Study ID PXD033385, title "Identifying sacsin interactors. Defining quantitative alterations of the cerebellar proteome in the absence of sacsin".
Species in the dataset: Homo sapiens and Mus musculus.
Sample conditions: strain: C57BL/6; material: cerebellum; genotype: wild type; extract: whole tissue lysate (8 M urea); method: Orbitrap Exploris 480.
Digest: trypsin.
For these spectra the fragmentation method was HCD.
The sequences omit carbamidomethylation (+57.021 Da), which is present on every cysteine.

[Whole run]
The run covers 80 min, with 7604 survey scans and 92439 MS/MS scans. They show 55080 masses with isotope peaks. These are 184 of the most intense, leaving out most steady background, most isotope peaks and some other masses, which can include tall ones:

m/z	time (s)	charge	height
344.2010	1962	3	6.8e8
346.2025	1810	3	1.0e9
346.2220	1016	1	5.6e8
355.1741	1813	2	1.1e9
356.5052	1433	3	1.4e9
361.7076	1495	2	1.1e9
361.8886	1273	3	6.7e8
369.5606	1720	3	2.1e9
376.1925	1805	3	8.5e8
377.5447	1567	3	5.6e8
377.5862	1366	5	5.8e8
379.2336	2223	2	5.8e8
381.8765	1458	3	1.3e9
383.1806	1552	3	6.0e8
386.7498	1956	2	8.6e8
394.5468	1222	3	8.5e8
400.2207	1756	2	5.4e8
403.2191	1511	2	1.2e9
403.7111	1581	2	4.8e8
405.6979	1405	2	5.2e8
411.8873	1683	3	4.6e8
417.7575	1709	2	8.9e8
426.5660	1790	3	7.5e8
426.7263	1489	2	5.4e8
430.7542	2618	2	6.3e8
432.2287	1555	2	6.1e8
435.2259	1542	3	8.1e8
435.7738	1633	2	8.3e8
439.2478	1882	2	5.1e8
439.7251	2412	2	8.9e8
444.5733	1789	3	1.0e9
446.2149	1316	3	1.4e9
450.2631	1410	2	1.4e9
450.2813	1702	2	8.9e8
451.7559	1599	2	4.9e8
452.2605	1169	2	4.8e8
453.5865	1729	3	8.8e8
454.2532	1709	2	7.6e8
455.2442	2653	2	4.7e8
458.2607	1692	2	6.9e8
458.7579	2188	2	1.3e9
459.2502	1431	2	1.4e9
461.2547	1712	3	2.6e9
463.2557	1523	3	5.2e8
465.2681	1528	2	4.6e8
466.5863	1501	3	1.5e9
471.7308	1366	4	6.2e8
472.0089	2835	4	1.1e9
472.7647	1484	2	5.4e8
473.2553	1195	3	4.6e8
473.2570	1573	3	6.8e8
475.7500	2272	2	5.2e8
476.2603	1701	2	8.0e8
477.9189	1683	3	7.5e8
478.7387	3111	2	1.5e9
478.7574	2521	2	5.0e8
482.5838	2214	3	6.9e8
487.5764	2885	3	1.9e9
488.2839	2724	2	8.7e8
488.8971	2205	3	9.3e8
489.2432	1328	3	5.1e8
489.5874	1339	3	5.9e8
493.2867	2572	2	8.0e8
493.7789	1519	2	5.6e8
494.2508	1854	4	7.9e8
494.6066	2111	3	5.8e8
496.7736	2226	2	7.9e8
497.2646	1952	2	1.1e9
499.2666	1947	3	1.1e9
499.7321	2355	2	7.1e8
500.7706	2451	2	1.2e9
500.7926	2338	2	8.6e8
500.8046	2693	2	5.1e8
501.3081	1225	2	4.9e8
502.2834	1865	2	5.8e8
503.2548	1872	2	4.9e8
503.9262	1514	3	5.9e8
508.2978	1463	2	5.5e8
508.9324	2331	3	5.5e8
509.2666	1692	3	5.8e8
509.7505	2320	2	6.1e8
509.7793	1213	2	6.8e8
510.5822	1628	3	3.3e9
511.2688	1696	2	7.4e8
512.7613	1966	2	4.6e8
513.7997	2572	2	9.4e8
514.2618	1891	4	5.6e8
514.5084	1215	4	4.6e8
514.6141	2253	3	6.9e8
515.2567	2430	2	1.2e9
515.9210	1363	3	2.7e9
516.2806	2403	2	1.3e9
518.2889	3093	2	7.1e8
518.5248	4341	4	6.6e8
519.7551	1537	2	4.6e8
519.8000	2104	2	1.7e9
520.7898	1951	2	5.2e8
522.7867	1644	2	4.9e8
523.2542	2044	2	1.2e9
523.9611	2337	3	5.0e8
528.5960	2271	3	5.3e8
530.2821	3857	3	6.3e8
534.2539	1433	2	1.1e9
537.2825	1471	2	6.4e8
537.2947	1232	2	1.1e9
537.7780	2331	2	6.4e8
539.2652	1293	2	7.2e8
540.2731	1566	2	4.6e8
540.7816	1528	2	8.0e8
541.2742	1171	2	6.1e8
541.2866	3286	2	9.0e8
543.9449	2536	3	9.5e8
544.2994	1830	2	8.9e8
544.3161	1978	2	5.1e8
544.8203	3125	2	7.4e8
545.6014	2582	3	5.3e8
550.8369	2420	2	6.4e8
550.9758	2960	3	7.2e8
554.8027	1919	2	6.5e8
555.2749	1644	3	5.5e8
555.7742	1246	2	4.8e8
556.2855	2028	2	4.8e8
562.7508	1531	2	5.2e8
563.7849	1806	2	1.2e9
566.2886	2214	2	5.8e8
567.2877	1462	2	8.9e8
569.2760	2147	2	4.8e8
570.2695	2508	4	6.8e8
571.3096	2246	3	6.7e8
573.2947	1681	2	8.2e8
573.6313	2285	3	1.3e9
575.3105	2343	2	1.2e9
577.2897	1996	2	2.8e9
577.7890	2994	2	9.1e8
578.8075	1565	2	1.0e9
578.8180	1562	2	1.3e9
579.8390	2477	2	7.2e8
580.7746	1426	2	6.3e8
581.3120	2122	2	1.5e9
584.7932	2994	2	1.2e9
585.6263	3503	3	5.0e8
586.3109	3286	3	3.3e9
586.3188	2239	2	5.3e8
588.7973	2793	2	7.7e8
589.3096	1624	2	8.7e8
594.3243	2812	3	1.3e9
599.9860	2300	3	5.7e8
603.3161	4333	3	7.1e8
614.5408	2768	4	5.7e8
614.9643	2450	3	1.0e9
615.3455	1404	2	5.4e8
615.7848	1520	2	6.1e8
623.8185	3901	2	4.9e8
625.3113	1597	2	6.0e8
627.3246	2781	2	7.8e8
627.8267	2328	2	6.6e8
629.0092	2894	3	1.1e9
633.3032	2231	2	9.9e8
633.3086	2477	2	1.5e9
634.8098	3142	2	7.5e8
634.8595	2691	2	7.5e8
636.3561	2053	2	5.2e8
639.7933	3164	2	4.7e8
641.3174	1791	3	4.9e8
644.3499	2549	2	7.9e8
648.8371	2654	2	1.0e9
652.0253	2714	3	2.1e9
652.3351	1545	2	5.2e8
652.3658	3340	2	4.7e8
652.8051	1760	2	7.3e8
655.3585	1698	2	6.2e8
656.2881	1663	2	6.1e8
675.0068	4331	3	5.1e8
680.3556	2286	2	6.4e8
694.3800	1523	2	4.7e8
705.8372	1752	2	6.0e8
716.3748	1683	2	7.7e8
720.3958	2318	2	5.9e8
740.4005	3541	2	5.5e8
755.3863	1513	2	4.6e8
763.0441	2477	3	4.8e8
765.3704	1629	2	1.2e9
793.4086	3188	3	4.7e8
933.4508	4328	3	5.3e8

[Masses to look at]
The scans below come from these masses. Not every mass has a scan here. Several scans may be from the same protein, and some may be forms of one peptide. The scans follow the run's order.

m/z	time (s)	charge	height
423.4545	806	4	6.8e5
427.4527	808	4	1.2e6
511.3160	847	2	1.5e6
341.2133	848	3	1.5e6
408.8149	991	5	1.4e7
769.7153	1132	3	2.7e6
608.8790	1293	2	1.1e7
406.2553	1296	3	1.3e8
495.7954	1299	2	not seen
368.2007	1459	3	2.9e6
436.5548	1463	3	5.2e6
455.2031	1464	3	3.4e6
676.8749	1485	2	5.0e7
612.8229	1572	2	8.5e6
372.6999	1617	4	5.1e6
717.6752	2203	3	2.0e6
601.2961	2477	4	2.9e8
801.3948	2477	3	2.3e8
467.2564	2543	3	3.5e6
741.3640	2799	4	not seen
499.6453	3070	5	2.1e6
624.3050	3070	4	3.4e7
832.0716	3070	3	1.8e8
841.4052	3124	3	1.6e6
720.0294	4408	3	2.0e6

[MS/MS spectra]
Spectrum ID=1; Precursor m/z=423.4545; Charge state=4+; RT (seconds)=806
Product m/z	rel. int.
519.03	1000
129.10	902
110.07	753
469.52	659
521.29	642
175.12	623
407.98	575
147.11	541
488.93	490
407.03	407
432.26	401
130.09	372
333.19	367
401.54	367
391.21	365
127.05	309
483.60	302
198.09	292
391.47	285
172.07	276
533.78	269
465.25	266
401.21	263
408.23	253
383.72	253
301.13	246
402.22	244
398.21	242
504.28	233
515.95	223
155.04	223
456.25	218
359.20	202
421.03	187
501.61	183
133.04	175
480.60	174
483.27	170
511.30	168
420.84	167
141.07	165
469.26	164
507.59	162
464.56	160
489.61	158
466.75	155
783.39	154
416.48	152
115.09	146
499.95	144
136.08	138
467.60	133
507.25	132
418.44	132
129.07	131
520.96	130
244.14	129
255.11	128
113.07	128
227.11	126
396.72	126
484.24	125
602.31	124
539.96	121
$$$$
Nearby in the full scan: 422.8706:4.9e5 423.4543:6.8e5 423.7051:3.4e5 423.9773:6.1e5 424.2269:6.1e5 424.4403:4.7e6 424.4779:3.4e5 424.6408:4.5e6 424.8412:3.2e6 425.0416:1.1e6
Peak labels: 129.10 y1-H2O, 110.07 imm. H, 147.11 y1, 130.09 y1-NH3, 172.07 b2, 533.78 y8++, 465.25 y7++, 155.04 b2-NH3, 456.25 y7-H2O++, 507.59 y13+++ iso1, 464.56 y11+++, 507.25 y13+++, 396.72 y6++, 602.31 y9++
Peptide: GNAGGMHHHRINFDK
Probability correct: 99%
Protein: Large ribosomal subunit protein uL15 (Rpl27a, P14115)

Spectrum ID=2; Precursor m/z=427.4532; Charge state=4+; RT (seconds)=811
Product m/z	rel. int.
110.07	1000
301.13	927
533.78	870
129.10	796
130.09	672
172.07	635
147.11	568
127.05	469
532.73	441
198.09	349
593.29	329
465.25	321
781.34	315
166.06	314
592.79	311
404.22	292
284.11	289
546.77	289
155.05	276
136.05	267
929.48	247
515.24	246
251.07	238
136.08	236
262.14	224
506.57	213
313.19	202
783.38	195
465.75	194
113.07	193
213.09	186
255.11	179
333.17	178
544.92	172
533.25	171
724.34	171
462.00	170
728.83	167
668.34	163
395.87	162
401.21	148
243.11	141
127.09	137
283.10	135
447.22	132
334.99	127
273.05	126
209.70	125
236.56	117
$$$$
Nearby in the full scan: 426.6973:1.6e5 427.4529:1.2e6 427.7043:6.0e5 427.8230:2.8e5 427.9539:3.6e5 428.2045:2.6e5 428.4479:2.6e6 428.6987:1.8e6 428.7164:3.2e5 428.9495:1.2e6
Relative to scan 1, the neutral mass is about 15.99 Da heavier. The peaks in common include scan 1's b2, y1, y7++ and y8++.
Peak labels: 110.07 imm. H, 533.78 y8++, 129.10 y1-H2O, 130.09 y1-NH3, 172.07 b2, 147.11 y1, 465.25 y7++, 155.05 b2-NH3, 262.14 y2, 724.34 y12-NH3++, 243.11 b3, 283.10 b4-NH3
Peptide: GNAGGM[+15.9949]HHHRINFDK
Probability correct: 90%
Protein: Large ribosomal subunit protein uL15 (Rpl27a, P14115)

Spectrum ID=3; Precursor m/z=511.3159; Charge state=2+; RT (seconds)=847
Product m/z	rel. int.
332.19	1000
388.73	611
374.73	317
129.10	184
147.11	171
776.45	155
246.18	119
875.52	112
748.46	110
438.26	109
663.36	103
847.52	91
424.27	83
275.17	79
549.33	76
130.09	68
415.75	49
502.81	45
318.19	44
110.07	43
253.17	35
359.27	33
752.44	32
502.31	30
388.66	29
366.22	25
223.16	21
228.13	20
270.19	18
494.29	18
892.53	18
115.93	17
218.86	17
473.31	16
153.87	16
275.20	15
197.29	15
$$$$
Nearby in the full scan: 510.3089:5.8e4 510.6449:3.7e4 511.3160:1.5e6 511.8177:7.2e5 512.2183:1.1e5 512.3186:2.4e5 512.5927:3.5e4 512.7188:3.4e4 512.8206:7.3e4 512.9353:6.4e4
Peak labels: 332.19 b6++, 388.73 b7++, 129.10 y1-H2O, 147.11 y1, 776.45 b7, 246.18 y2, 875.52 b8, 748.46 a7, 438.26 b8++, 663.36 b6, 847.52 a8, 275.17 b5++, 549.33 b5, 130.09 y1-NH3, 502.81 precursor-NH3++, 110.07 imm. H, 253.17 b2-NH3, 359.27 y3, 752.44 y7, 502.31 precursor-H2O++, 228.13 NL internal, 270.19 b2, 473.31 y4
Peptide: LRAAHNLVK
Probability correct: 99%
Protein: ATP-dependent 6-phosphofructokinase, muscle type (Pfkm, P47857)

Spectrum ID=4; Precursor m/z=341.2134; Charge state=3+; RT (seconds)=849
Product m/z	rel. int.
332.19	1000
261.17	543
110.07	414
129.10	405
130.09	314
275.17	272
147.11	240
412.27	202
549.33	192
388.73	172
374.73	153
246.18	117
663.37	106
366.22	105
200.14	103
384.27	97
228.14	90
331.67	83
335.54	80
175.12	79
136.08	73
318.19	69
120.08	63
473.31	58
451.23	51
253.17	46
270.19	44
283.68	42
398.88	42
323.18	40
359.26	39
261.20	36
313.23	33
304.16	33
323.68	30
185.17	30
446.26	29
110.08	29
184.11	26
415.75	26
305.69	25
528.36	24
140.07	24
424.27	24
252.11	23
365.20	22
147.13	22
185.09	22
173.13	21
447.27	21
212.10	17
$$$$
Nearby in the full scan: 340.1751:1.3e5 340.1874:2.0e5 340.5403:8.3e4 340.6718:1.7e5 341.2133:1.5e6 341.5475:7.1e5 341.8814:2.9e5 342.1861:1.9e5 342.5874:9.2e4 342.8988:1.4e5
Same neutral mass as scan 3, in a different charge state and at about the same time. The peaks in common include that scan's b5++, b6, b6++, b7++, y1, y2, y3 and y4.
Peak labels: 332.19 b6++, 110.07 imm. H, 129.10 y1-H2O, 130.09 y1-NH3, 275.17 b5++, 147.11 y1, 412.27 b4, 549.33 b5, 388.73 b7++, 246.18 y2, 663.37 b6, 200.14 NL-CO internal, 384.27 a4, 228.14 NL internal, 335.54 precursor-NH3+++, 473.31 y4, 253.17 b2-NH3, 270.19 b2, 323.18 b6-H2O++, 359.26 y3, 313.23 a3, 323.68 b6-NH3++, 446.26 y8-NH3++, 305.69 y5++, 252.11 HN internal
Peptide: LRAAHNLVK
Probability correct: 99%
Protein: ATP-dependent 6-phosphofructokinase, muscle type (Pfkm, P47857)

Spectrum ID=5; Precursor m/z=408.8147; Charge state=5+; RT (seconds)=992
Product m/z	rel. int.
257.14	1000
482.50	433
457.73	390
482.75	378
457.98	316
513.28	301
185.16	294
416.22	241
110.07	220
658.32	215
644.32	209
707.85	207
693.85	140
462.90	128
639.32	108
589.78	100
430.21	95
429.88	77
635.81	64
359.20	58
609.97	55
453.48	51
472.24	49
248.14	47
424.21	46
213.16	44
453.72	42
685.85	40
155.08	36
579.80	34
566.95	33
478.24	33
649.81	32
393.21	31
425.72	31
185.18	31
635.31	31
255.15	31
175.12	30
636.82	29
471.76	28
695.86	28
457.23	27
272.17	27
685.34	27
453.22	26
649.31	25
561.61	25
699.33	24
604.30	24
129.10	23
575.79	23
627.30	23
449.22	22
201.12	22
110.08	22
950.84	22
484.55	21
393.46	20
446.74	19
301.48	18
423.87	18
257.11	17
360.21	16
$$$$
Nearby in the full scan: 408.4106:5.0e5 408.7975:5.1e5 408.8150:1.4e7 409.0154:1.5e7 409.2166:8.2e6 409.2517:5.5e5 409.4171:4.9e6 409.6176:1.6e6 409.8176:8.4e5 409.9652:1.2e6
Peak labels: 257.14 y5++, 513.28 y5, 185.16 a2, 416.22 y4, 110.07 imm. H, 359.20 y3, 609.97 y17+++, 248.14 y5-H2O++, 213.16 b2, 566.95 y16+++, 255.15 y2-NH3, 175.12 y1, 695.86 b13++, 272.17 y2
Peptide: LVEEDRIGRAHGGHPGSPR
Probability correct: 90%
Protein: Proline-rich transmembrane protein 2 (Prrt2, E9PUL5)

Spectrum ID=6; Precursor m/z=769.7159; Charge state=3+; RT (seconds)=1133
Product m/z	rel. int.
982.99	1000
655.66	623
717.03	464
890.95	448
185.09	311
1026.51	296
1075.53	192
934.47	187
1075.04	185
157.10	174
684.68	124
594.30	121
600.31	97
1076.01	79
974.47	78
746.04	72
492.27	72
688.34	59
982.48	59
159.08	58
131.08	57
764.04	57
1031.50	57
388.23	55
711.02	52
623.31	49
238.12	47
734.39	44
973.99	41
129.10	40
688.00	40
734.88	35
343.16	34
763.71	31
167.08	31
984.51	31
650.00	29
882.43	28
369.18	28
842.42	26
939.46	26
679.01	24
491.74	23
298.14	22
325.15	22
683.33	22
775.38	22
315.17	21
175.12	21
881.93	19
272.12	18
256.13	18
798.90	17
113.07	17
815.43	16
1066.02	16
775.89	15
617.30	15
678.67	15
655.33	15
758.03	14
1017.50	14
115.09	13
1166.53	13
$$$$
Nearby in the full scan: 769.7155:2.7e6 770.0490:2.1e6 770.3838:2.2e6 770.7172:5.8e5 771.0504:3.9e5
Peak labels: 982.99 y18++, 717.03 y20+++, 890.95 y16++, 185.09 SP internal, 1026.51 y19++, 934.47 y17++, 1075.04 y20++, 157.10 SP-CO internal, 684.68 y19+++, 600.31 y5, 974.47 y18-NH3++, 746.04 y21+++, 492.27 y9++, 159.08 b2, 131.08 a2, 764.04 precursor-NH3+++, 388.23 y3, 238.12 b3-H2O, 734.39 y13++, 973.99 y18-H2O++, 343.16 b4, 763.71 precursor-H2O+++, 167.08 SP-H2O internal, 882.43 y16-NH3++, 369.18 SPSP internal, 842.42 y15++, 298.14 EPA internal, 325.15 b4-H2O, 315.17 a4, 175.12 y1, 272.12 SPS internal, 256.13 b3, 798.90 y14++, 815.43 y7, 1066.02 y20-H2O++, 1017.50 y19-H2O++
Peptide: ASPSPSPSEARQEPASKPDVNR
Probability correct: 99%
Protein: Proline-rich transmembrane protein 2 (Prrt2, E9PUL5)

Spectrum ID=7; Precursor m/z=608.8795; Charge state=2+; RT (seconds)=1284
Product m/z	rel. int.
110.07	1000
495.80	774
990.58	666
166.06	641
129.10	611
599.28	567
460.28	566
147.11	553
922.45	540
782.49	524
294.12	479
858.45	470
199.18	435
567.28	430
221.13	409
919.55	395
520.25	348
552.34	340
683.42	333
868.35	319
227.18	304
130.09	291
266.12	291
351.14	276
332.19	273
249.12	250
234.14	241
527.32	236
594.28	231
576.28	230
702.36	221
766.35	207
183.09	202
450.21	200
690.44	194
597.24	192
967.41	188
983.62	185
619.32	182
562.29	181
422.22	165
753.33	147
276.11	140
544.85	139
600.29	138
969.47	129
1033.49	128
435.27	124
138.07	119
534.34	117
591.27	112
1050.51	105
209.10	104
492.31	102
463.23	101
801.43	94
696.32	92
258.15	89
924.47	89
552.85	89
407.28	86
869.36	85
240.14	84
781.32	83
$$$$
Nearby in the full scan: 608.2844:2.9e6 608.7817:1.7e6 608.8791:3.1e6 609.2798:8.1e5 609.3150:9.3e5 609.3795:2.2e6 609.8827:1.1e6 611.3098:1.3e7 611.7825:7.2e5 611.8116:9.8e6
Peak labels: 110.07 imm. H, 495.80 y9++, 990.58 y9, 129.10 y1-H2O, 460.28 y8++, 147.11 y1, 782.49 y7, 199.18 a2, 919.55 y8, 552.34 y10++, 683.42 y6, 227.18 b2, 130.09 y1-NH3, 234.14 y2, 527.32 y5, 690.44 b6, 983.62 b9, 435.27 b4, 534.34 b5, 209.10 AH internal, 492.31 b9++
Peptide: LLAHVRPPVSK
Probability correct: 99%
Protein: ATP-dependent 6-phosphofructokinase, muscle type (Pfkm, P47857)

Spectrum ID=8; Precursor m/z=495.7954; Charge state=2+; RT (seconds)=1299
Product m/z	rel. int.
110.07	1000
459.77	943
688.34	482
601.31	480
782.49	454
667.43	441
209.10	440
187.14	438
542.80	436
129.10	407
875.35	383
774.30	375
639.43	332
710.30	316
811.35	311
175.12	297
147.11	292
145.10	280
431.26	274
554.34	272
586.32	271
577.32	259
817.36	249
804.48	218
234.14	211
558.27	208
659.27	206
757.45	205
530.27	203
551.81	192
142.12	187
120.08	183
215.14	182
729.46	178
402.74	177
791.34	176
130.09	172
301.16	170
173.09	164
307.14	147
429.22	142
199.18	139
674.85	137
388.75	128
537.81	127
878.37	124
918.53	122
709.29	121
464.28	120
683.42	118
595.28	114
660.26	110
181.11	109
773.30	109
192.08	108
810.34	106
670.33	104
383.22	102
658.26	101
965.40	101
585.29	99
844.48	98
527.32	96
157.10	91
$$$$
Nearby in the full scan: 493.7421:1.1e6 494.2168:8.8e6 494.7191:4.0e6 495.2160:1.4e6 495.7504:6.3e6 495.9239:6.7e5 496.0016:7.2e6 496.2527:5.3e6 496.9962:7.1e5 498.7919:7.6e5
Against scan 7, this peptide measures about 226.17 Da lighter. Recurring here: scan 7's y1, y2, y5, y6 and y7. Shifted by that mass: scan 7's b4 to 209.10 (b2 here), b6 to 464.28 (b4 here), b9 to 757.45 (b7 here).
Peak labels: 110.07 imm. H, 782.49 y7, 209.10 b2, 129.10 y1-H2O, 147.11 y1, 234.14 y2, 757.45 b7, 729.46 a7, 130.09 y1-NH3, 464.28 b4, 683.42 y6, 181.11 a2, 844.48 b8, 527.32 y5
Peptide: AHVRPPVSK
Probability correct: 99%
Protein: ATP-dependent 6-phosphofructokinase, muscle type (Pfkm, P47857)

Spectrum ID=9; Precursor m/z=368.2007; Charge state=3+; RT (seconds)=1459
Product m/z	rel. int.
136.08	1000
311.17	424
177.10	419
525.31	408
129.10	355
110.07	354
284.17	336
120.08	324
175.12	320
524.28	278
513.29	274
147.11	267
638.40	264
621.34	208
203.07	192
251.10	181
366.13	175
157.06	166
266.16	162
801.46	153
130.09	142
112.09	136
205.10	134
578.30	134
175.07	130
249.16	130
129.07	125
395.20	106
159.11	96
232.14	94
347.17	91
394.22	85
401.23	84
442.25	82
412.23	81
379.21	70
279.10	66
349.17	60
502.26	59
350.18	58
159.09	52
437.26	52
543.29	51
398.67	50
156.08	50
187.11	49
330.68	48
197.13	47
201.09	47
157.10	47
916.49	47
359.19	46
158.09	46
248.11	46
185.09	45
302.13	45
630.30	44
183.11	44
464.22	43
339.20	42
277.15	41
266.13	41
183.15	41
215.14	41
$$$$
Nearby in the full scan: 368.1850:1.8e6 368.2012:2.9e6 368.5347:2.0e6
Peak labels: 136.08 imm. Y, 525.31 y4, 129.10 y1-H2O, 110.07 imm. H, 284.17 y2, 147.11 y1, 638.40 y5, 366.13 SDY internal, 266.16 y2-H2O, 801.46 y6, 130.09 y1-NH3, 395.20 y3-NH3, 159.11 a2, 394.22 y3-H2O, 401.23 y6++, 412.23 y3, 379.21 LQH internal, 502.26 y8++, 187.11 b2, 916.49 y7, 302.13 b3
Peptide: VSDYILQHK
Probability correct: 99%
Protein: Astrotactin-2 (Astn2, Q80Z10)

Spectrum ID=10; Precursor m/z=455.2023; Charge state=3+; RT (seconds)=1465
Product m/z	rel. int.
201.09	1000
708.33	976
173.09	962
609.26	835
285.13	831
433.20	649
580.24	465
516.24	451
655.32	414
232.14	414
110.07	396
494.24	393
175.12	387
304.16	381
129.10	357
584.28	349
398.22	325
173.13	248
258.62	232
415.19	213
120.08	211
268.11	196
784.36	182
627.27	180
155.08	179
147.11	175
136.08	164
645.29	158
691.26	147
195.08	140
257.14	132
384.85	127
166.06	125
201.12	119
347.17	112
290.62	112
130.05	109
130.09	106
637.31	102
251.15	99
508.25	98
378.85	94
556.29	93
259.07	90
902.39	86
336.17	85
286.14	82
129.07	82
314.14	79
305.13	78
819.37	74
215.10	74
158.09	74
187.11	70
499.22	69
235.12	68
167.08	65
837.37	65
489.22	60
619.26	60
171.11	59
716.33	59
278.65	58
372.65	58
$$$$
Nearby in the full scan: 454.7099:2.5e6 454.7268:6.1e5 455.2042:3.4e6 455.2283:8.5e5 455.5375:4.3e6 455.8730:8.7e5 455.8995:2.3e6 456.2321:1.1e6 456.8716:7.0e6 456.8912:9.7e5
Peak labels: 285.13 b2, 433.20 y3, 580.24 y4, 516.24 y4-CH4SO, 655.32 b6, 110.07 imm. H, 175.12 y1, 304.16 y2, 584.28 b5, 398.22 b3, 258.62 y4-CH4SO++, 415.19 y3-H2O, 120.08 imm. F, 784.36 b7, 645.29 y5-CH4SO, 691.26 y5-H2O, 257.14 a2, 290.62 y4++, 637.31 b6-H2O, 556.29 a5, 902.39 y8-CH4SO, 158.09 y1-NH3
Peptide: FHLGEAEM[+15.9949]EER
Probability correct: 99%
Protein: LanC-like protein 2 (Lancl2, Q9JJK2)

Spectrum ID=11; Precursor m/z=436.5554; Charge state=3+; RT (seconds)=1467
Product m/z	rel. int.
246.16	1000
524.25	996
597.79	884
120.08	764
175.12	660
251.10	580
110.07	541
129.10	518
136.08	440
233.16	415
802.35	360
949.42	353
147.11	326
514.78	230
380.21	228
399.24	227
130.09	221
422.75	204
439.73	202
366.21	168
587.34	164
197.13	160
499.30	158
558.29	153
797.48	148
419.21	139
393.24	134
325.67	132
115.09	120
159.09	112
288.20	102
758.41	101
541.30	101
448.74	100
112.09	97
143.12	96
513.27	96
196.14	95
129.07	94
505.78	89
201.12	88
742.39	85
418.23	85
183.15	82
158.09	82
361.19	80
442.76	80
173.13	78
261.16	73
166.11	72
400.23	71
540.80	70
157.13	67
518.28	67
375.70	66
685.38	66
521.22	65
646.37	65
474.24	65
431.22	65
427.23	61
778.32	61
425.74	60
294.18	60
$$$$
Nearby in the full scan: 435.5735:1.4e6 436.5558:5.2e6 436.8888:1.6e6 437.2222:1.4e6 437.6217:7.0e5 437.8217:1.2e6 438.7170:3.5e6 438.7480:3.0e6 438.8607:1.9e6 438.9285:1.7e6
Peak labels: 246.16 y2, 524.25 y8++, 597.79 y9++, 120.08 imm. F, 175.12 y1, 233.16 a2, 112.09 imm. R-NH3, 158.09 y1-NH3, 261.16 b2, 521.22 y4, 474.24 b7++, 778.32 y6
Peptide: LFLRQECDAR
Probability correct: 99%
Protein: 40-kDa huntingtin-associated protein (F8a1, Q00558)
Another precursor seems to contribute: RVHMTWVQPR, charge 3, m/z 437.24; its peaks: 393.24 b3, 400.23 y3, 499.30 y4, 685.38 y5

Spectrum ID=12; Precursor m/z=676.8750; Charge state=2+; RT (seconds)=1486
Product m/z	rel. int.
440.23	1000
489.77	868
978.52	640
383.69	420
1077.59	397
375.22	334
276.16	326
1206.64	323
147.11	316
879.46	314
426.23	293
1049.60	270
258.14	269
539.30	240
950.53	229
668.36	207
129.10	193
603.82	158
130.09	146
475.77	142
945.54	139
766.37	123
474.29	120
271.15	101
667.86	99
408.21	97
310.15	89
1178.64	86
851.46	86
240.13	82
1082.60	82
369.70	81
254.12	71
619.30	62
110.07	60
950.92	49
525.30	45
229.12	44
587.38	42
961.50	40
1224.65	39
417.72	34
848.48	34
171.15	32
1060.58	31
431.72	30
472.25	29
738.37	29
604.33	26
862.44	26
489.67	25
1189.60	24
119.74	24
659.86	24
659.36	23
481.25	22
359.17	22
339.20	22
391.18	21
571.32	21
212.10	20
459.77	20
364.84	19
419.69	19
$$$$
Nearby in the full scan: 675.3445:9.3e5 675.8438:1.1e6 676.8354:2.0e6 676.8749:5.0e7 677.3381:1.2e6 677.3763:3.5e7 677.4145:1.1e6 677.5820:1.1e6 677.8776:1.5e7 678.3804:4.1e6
Peak labels: 440.23 b7++, 489.77 b8++, 978.52 b8, 383.69 b6++, 1077.59 b9, 375.22 y3, 276.16 y2, 1206.64 b10, 147.11 y1, 879.46 b7, 1049.60 a9, 258.14 y2-H2O, 539.30 b9++, 950.53 a8, 668.36 precursor-NH3++, 129.10 y1-H2O, 603.82 b10++, 130.09 y1-NH3, 945.54 y8, 766.37 b6, 474.29 y4, 271.15 b2, 667.86 precursor-H2O++, 408.21 b3, 310.15 b5++, 1178.64 a10, 851.46 a7, 1082.60 y9, 254.12 b2-NH3, 619.30 b5, 110.07 imm. H, 229.12 VE internal, 961.50 b8-NH3, 431.72 b7-NH3++, 472.25 PNFL internal, 862.44 b7-NH3, 481.25 b8-NH3++, 359.17 PNF internal, 391.18 b3-NH3, 571.32 PNFLV internal, 212.10 PN internal
Peptide: NRHPNFLVVEK
Probability correct: 99%
Protein: V-type proton ATPase subunit F (Atp6v1f, Q9D1K2)

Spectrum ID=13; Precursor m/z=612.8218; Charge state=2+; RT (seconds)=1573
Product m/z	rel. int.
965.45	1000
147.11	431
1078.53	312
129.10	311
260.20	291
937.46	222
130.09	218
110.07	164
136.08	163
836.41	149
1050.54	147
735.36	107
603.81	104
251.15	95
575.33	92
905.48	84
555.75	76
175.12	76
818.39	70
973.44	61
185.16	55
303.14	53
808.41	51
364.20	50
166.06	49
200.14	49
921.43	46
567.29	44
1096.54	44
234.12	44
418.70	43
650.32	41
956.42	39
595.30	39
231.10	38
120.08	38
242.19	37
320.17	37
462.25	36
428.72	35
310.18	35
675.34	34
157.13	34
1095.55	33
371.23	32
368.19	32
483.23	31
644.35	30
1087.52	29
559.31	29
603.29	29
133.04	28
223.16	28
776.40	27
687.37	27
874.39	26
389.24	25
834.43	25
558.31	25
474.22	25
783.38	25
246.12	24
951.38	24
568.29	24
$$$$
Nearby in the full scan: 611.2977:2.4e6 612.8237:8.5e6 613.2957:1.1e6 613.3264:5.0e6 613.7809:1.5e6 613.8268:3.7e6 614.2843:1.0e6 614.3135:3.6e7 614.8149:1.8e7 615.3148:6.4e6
Peak labels: 965.45 b8, 147.11 y1, 1078.53 b9, 129.10 y1-H2O, 260.20 y2, 937.46 a8, 130.09 y1-NH3, 136.08 imm. Y, 836.41 b7, 1050.54 a9, 735.36 b6, 603.81 precursor-H2O++, 575.33 b5, 905.48 y8, 818.39 b7-H2O, 303.14 b2-NH3, 808.41 a7, 418.70 b7++, 650.32 y5, 231.10 TE internal, 242.19 y2-H2O, 320.17 b2, 462.25 b4, 371.23 y3-H2O, 368.19 b6++, 483.23 b8++, 133.04 imm. C(cam), 389.24 y3, 834.43 y7, 558.31 b5-NH3, 474.22 b8-H2O++
Peptide: YRAALCTELK
Probability correct: 99%
Protein: Quinone oxidoreductase-like protein 2 (Cryzl2, Q3UNZ8)

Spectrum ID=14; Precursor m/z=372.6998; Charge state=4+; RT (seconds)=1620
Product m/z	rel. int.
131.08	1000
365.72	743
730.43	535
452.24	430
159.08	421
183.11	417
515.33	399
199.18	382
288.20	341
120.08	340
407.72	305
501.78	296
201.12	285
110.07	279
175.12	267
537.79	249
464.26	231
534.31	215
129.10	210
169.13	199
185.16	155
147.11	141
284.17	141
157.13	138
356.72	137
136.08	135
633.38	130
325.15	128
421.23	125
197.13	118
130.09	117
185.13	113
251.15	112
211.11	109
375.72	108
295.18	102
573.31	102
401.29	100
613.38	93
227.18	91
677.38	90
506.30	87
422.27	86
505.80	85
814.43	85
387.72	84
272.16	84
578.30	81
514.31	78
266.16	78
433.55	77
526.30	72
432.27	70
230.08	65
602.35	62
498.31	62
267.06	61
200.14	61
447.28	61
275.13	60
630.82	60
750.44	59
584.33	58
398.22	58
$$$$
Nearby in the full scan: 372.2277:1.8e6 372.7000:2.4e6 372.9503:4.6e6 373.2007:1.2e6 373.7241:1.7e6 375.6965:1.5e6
Peak labels: 120.08 imm. F, 407.72 y6++, 110.07 imm. H, 537.79 y8++, 464.26 y7++, 129.10 y1-H2O, 147.11 y1, 325.15 b3-H2O, 130.09 y1-NH3, 211.11 b2-NH3, 375.72 y6-CH4SO++, 573.31 y9++, 613.38 y5-CH4SO, 677.38 y5, 506.30 y8-CH4SO++ iso1, 505.80 y8-CH4SO++, 814.43 y6, 578.30 y4, 514.31 y4-CH4SO, 200.14 a2, 630.82 y10++, 750.44 y6-CH4SO, 398.22 FLH internal
Peptide: INDAFLHVM[+15.9949]QRK
Probability correct: 99%
Protein: Quinone oxidoreductase-like protein 2 (Cryzl2, Q3UNZ8)

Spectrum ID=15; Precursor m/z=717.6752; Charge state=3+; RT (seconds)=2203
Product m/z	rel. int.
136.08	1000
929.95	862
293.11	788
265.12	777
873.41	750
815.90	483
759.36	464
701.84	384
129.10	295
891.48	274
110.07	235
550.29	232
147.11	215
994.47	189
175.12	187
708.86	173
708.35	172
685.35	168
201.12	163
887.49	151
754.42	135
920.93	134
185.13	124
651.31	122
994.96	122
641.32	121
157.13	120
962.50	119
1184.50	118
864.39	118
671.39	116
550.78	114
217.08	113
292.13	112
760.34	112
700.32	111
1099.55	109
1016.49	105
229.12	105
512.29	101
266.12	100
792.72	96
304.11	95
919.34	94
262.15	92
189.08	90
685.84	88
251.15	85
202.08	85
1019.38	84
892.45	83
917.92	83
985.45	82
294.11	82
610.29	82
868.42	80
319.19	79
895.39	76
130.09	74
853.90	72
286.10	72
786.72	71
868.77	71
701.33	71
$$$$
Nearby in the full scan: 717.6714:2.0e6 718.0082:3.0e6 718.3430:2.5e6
Peak labels: 136.08 imm. Y, 929.95 y16++, 293.11 b2, 265.12 a2, 873.41 y15++, 815.90 y14++, 759.36 y13++, 701.84 y12++, 891.48 y7, 110.07 imm. H, 550.29 y9++, 994.47 y17++, 175.12 y1, 201.12 IS internal, 754.42 y6, 217.08 DT internal, 229.12 ID internal, 512.29 y4, 262.15 y2, 189.08 TS internal, 251.15 HL internal
Peptide: YEIDLDTSDHAHLEHISR
Probability correct: 99%
Protein: ATP-dependent 6-phosphofructokinase, muscle type (Pfkm, P47857)

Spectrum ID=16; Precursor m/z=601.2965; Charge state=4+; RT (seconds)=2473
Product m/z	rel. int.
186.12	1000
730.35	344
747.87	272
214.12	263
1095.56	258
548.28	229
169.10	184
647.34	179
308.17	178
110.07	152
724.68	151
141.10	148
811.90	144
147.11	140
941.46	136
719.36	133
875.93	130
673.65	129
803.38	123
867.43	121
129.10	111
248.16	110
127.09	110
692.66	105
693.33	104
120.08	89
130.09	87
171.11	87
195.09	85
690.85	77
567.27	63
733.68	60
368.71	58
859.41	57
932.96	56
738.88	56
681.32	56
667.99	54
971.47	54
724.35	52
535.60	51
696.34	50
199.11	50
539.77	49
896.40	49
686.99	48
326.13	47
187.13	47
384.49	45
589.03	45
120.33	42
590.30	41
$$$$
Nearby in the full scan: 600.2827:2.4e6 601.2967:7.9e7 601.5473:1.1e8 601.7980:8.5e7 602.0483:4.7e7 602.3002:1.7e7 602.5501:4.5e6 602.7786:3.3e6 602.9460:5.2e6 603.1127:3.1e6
Peak labels: 186.12 a2, 730.35 y20+++, 747.87 y14++, 214.12 b2, 1095.56 y9, 548.28 y9++, 647.34 y11++, 308.17 LGH internal, 110.07 imm. H, 811.90 y15++, 147.11 y1, 941.46 y17++, 719.36 y13++, 875.93 y16++, 673.65 y18+++, 803.38 y15-NH3++, 867.43 y16-NH3++, 129.10 y1-H2O, 248.16 y2, 692.66 y19+++, 120.08 imm. F, 130.09 y1-NH3, 171.11 LG internal, 195.09 GH internal, 690.85 y12++, 368.71 y6++, 199.11 PT internal, 539.77 y9-NH3++, 187.13 a2 iso1, 590.30 y10-NH3++
Peptide: NVLGHMQQGGSPTPFDRNFATK
Probability correct: 99%
Protein: ATP-dependent 6-phosphofructokinase, muscle type (Pfkm, P47857)

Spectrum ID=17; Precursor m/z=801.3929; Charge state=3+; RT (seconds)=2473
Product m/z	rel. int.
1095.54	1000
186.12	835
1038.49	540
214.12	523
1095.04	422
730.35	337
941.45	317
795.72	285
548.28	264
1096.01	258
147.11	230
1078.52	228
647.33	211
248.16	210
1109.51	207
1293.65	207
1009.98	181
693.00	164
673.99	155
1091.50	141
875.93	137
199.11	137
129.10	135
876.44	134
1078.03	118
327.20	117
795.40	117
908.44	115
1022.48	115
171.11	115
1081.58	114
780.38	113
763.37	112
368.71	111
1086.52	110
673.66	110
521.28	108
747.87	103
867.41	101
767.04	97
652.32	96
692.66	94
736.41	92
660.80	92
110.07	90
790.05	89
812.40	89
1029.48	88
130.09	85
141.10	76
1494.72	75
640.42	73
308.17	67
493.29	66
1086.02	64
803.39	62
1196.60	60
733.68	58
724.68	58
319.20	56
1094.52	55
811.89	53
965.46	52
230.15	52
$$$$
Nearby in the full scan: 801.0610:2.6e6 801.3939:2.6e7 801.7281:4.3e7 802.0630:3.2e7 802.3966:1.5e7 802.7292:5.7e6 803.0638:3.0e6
Same neutral mass as scan 16, at another charge and at about the same time. Recurring here: that scan's y9++, y11++, y14++, y15++, y16++, y17++, y19+++ and y20+++.
Peak labels: 1095.54 y9, 186.12 a2, 1038.49 y19++, 214.12 b2, 730.35 y20+++, 941.45 y17++, 795.72 precursor-NH3+++, 548.28 y9++, 147.11 y1, 1078.52 y9-NH3, 647.33 y11++, 248.16 y2, 1109.51 b11, 1293.65 y11, 1009.98 y18++, 693.00 y19+++ iso1, 1091.50 b11-H2O, 875.93 y16++, 199.11 PT internal, 129.10 y1-H2O, 327.20 b3, 908.44 b8, 1022.48 b10, 171.11 LG internal, 780.38 b7, 763.37 y21+++, 368.71 y6++, 1086.52 y20-NH3++, 521.28 b5, 747.87 y14++, 867.41 y16-NH3++, 652.32 b6, 692.66 y19+++, 736.41 y6, 110.07 imm. H, 812.40 y15++ iso1, 1029.48 y19-H2O++, 130.09 y1-NH3, 1494.72 y14, 308.17 LGH internal, 493.29 a5, 1086.02 y20-H2O++, 803.39 y15-NH3++, 1196.60 y10, 319.20 y3, 811.89 y15++, 965.46 b9, 230.15 y2-H2O
Peptide: NVLGHMQQGGSPTPFDRNFATK
Probability correct: 99%
Protein: ATP-dependent 6-phosphofructokinase, muscle type (Pfkm, P47857)

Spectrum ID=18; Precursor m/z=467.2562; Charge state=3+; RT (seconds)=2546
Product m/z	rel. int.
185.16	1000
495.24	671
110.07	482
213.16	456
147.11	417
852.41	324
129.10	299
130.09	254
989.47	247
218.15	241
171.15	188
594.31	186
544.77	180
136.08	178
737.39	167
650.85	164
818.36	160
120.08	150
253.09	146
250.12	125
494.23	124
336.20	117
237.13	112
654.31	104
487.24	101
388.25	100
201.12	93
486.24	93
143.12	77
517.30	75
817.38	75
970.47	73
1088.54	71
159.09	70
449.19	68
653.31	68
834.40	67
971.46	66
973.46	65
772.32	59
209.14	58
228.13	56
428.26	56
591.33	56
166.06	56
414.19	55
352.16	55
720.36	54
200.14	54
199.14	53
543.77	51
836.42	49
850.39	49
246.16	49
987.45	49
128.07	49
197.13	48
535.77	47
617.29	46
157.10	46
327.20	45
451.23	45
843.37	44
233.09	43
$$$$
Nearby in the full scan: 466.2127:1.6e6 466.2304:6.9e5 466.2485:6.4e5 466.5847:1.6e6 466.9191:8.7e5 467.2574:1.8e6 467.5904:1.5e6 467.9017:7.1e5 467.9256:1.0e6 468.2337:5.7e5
Peak labels: -
Peptide: no confident match

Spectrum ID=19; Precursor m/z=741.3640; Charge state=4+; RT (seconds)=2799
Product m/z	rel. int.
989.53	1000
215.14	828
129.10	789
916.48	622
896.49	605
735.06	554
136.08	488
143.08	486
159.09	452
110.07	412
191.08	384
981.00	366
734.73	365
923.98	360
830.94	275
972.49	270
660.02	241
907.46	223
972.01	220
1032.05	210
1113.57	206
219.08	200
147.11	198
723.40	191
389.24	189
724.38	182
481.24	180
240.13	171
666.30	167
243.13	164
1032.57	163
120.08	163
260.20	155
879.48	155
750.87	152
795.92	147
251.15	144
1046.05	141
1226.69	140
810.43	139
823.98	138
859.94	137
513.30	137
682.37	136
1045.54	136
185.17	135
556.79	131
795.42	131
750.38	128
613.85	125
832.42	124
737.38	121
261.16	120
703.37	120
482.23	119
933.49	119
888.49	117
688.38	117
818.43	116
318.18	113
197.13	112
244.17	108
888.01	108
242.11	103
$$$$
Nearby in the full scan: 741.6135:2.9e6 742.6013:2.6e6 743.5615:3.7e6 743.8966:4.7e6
Peak labels: 129.10 y1-H2O, 136.08 imm. Y, 110.07 imm. H, 191.08 a2, 1032.05 y18++, 1113.57 y19++, 219.08 b2, 147.11 y1, 389.24 y3, 120.08 imm. F, 879.48 y16-NH3++, 1226.69 y11, 823.98 y15++, 682.37 y12++, 613.85 y11++, 688.38 y18+++, 888.01 y16++
Peptide: SMSTAMQYCQQGLIHPHTGAVFKLEK
Probability correct: 90%
Protein: Quinone oxidoreductase-like protein 2 (Cryzl2, Q3UNZ8)

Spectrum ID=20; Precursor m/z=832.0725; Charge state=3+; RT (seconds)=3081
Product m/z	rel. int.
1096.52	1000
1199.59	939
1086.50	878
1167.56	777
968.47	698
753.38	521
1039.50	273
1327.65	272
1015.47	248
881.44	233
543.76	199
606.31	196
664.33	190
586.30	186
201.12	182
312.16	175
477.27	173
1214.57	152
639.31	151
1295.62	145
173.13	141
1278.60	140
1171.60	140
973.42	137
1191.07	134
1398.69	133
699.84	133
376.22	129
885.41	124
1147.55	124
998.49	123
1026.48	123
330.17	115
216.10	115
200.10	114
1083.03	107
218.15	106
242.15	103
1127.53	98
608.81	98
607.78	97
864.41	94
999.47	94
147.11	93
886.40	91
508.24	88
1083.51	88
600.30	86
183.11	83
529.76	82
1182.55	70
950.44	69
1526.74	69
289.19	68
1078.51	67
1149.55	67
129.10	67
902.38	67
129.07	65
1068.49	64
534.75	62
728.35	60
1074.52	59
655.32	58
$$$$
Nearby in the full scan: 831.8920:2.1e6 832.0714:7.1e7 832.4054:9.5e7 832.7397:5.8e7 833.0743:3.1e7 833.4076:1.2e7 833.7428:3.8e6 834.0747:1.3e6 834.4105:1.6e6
Peak labels: 1096.52 y11, 1199.59 b11, 1086.50 b10, 1167.56 y12, 968.47 y9, 753.38 y7, 1039.50 y10, 1327.65 b12, 1015.47 b9, 881.44 y8, 543.76 b10++, 606.31 y6, 664.33 b12++, 201.12 b2, 312.16 b3-H2O, 477.27 y5, 639.31 y13-H2O++, 1295.62 y13, 173.13 a2, 1278.60 y13-NH3, 1171.60 a11, 1191.07 y23++, 1398.69 b13, 699.84 b13++, 376.22 y4, 1147.55 y22++, 1026.48 y20++, 330.17 b3, 216.10 SQ internal, 200.10 QA internal, 1083.03 y21++, 218.15 y2, 242.15 LQ internal, 864.41 y8-NH3, 147.11 y1, 508.24 b9++, 600.30 b11++, 183.11 b2-H2O, 1182.55 b11-NH3, 1526.74 b15, 289.19 y3, 1078.51 y11-H2O, 1149.55 y12-H2O, 129.10 y1-H2O, 129.07 AG internal, 1068.49 b10-H2O, 534.75 b10-H2O++, 728.35 b14++, 1074.52 y21-NH3++, 655.32 b12-H2O++
Peptide: LSELDDRADALQAGASQFETSAAK
Probability correct: 99%
Protein: Vesicle-associated membrane protein 2 (Vamp2, P63044) (or a close relative)

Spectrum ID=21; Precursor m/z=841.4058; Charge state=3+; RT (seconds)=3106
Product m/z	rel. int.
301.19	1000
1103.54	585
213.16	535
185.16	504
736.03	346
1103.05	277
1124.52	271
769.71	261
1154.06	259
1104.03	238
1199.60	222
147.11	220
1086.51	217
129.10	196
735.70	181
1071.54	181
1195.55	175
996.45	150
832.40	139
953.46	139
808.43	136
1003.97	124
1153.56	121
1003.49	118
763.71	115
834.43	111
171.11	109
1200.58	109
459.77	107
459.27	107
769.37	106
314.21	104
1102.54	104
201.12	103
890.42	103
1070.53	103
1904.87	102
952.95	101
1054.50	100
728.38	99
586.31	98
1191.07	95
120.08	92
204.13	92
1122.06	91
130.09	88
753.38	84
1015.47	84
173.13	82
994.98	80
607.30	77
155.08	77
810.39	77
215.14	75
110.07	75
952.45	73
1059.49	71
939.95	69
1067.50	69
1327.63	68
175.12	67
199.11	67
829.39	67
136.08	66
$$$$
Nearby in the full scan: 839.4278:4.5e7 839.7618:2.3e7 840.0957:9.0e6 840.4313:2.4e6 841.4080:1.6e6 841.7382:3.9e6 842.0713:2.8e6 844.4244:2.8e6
Peak labels: 1124.52 y11, 1199.60 b11, 147.11 y1, 1086.51 b10, 129.10 y1-H2O, 1195.55 y12, 996.45 y9, 201.12 b2, 120.08 imm. F, 130.09 y1-NH3, 753.38 y7, 1015.47 b9, 173.13 a2, 1067.50 y10, 1327.63 b12, 829.39 b7
Peptide: LSELDDRADALQAGAS[+27.9949]QFETSAAK
Probability correct: 35%
Protein: Vesicle-associated membrane protein 2 (Vamp2, P63044) (or a close relative), if the peptide is right

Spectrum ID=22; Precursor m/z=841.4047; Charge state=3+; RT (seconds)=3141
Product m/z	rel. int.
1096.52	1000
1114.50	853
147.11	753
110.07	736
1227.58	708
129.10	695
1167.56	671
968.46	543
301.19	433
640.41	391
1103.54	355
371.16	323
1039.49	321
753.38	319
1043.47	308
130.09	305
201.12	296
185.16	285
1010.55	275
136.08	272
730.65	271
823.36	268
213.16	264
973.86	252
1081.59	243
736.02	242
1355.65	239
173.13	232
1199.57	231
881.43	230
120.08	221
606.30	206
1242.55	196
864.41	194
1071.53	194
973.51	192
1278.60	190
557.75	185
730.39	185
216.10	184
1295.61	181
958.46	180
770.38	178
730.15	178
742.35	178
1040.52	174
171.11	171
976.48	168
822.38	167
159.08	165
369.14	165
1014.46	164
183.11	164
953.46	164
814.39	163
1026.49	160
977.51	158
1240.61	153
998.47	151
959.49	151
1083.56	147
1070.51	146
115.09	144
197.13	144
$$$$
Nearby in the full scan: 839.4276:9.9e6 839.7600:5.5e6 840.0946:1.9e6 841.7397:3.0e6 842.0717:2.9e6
Peak labels: 1096.52 y11, 1114.50 b10, 147.11 y1, 1227.58 b11, 129.10 y1-H2O, 1167.56 y12, 968.46 y9, 1039.49 y10, 753.38 y7, 1043.47 b9, 130.09 y1-NH3, 201.12 a2, 1355.65 b12, 881.43 y8, 120.08 imm. F, 606.30 y6, 864.41 y8-NH3, 1278.60 y13-NH3, 557.75 b10++, 216.10 SQ internal, 1295.61 y13, 742.35 b14++, 159.08 AS internal, 1014.46 b19-H2O++, 1026.49 y20++
Peptide: LS[+27.9949]ELDDRADALQAGASQFETSAAK
Probability correct: 45%
Could also be: [+27.9949]-LSELDDRADALQAGASQFETSAAK 15%
Protein: Vesicle-associated membrane protein 2 (Vamp2, P63044) (or a close relative), if the peptide is right

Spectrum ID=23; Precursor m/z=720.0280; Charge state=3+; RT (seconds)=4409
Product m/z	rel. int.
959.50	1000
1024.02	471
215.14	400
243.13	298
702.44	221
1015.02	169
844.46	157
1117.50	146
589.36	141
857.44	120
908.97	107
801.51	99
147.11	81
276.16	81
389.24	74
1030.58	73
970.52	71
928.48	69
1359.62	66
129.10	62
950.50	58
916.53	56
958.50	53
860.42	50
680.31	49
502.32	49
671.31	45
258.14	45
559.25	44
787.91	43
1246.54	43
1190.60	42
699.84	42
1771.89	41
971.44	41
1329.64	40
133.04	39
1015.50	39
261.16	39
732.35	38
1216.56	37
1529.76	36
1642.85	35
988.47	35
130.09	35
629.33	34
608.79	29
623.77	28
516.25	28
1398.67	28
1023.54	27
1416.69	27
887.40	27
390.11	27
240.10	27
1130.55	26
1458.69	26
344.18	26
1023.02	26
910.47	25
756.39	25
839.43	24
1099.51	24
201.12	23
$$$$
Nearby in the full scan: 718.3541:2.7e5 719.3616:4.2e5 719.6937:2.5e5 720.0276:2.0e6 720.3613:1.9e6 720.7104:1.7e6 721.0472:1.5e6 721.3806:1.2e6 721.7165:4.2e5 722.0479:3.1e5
Peak labels: 1117.50 y9, 857.44 b8, 147.11 y1, 928.48 b9, 129.10 y1-H2O, 860.42 y7, 699.84 y12-H2O++, 971.44 y8-NH3, 261.16 y2, 732.35 y6, 1529.76 y13, 1642.85 y14, 988.47 y8, 130.09 y1-NH3, 629.33 b6, 516.25 b5, 1023.54 b10-H2O, 910.47 b9-H2O, 839.43 b8-H2O, 1099.51 y9-H2O
Peptide: TPM[+15.9949]GIILDALEQQEDNINK
Probability correct: 99%
Protein: PRA1 family protein 3 (Arl6ip5, Q8R5J9)
Another precursor seems to contribute: IETELRDICNDVLSLLEK, charge 3, m/z 720.71; its peaks: 243.13 b2, 276.16 y2, 344.18 b3, 389.24 y3, 502.32 y4, 589.36 y5, 702.44 y6, 801.51 y7, 916.53 y8, 970.52 b8, 1030.58 y9, 1130.55 b9, 1190.60 y10, 1359.62 b11, 1458.69 b12, 1771.89 b15

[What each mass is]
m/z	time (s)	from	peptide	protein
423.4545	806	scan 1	GNAGGMHHHRINFDK	Rpl27a
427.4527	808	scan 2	GNAGGM[+15.9949]HHHRINFDK	Rpl27a
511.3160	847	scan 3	LRAAHNLVK	Pfkm
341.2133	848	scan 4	LRAAHNLVK	Pfkm
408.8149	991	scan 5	LVEEDRIGRAHGGHPGSPR	Prrt2
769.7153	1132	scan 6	ASPSPSPSEARQEPASKPDVNR	Prrt2
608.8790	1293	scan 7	LLAHVRPPVSK	Pfkm
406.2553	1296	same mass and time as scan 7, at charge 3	LLAHVRPPVSK	Pfkm
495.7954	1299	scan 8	AHVRPPVSK	Pfkm
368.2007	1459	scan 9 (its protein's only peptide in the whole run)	VSDYILQHK	Astn2 (rests on one peptide)
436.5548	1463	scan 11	LFLRQECDAR	F8a1
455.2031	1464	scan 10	FHLGEAEM[+15.9949]EER	Lancl2
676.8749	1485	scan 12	NRHPNFLVVEK	Atp6v1f
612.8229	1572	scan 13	YRAALCTELK	Cryzl2
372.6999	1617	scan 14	INDAFLHVM[+15.9949]QRK	Cryzl2
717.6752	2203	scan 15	YEIDLDTSDHAHLEHISR	Pfkm
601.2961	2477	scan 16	NVLGHMQQGGSPTPFDRNFATK	Pfkm
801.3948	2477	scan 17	NVLGHMQQGGSPTPFDRNFATK	Pfkm
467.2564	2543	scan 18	no label	-
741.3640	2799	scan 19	SMSTAMQYCQQGLIHPHTGAVFKLEK	Cryzl2
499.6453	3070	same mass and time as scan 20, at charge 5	LSELDDRADALQAGASQFETSAAK	Vamp2 (or a close relative)
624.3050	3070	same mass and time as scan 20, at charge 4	LSELDDRADALQAGASQFETSAAK	Vamp2 (or a close relative)
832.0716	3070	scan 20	LSELDDRADALQAGASQFETSAAK	Vamp2 (or a close relative)
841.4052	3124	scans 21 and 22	LS[+27.9949]ELDDRADALQAGASQFETSAAK (only a guess)	Vamp2 (or a close relative), if the peptide is right
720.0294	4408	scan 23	TPM[+15.9949]GIILDALEQQEDNINK	Arl6ip5

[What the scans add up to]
- Scans 3, 4, 7, 8, 15, 16 and 17: 5 peptides of ATP-dependent 6-phosphofructokinase, muscle type (Pfkm, P47857). These scans cover residues 99-107, 387-397, 657-678 and 755-772 of its 780 residues.
- Scans 5 and 6: 2 peptides of Proline-rich transmembrane protein 2 (Prrt2, E9PUL5). These scans cover residues 97-118 and 228-246 of its 346 residues.
- Scans 13, 14 and 19: 3 peptides of Quinone oxidoreductase-like protein 2 (Cryzl2, Q3UNZ8). These scans cover residues 27-36 and 303-340 of its 350 residues.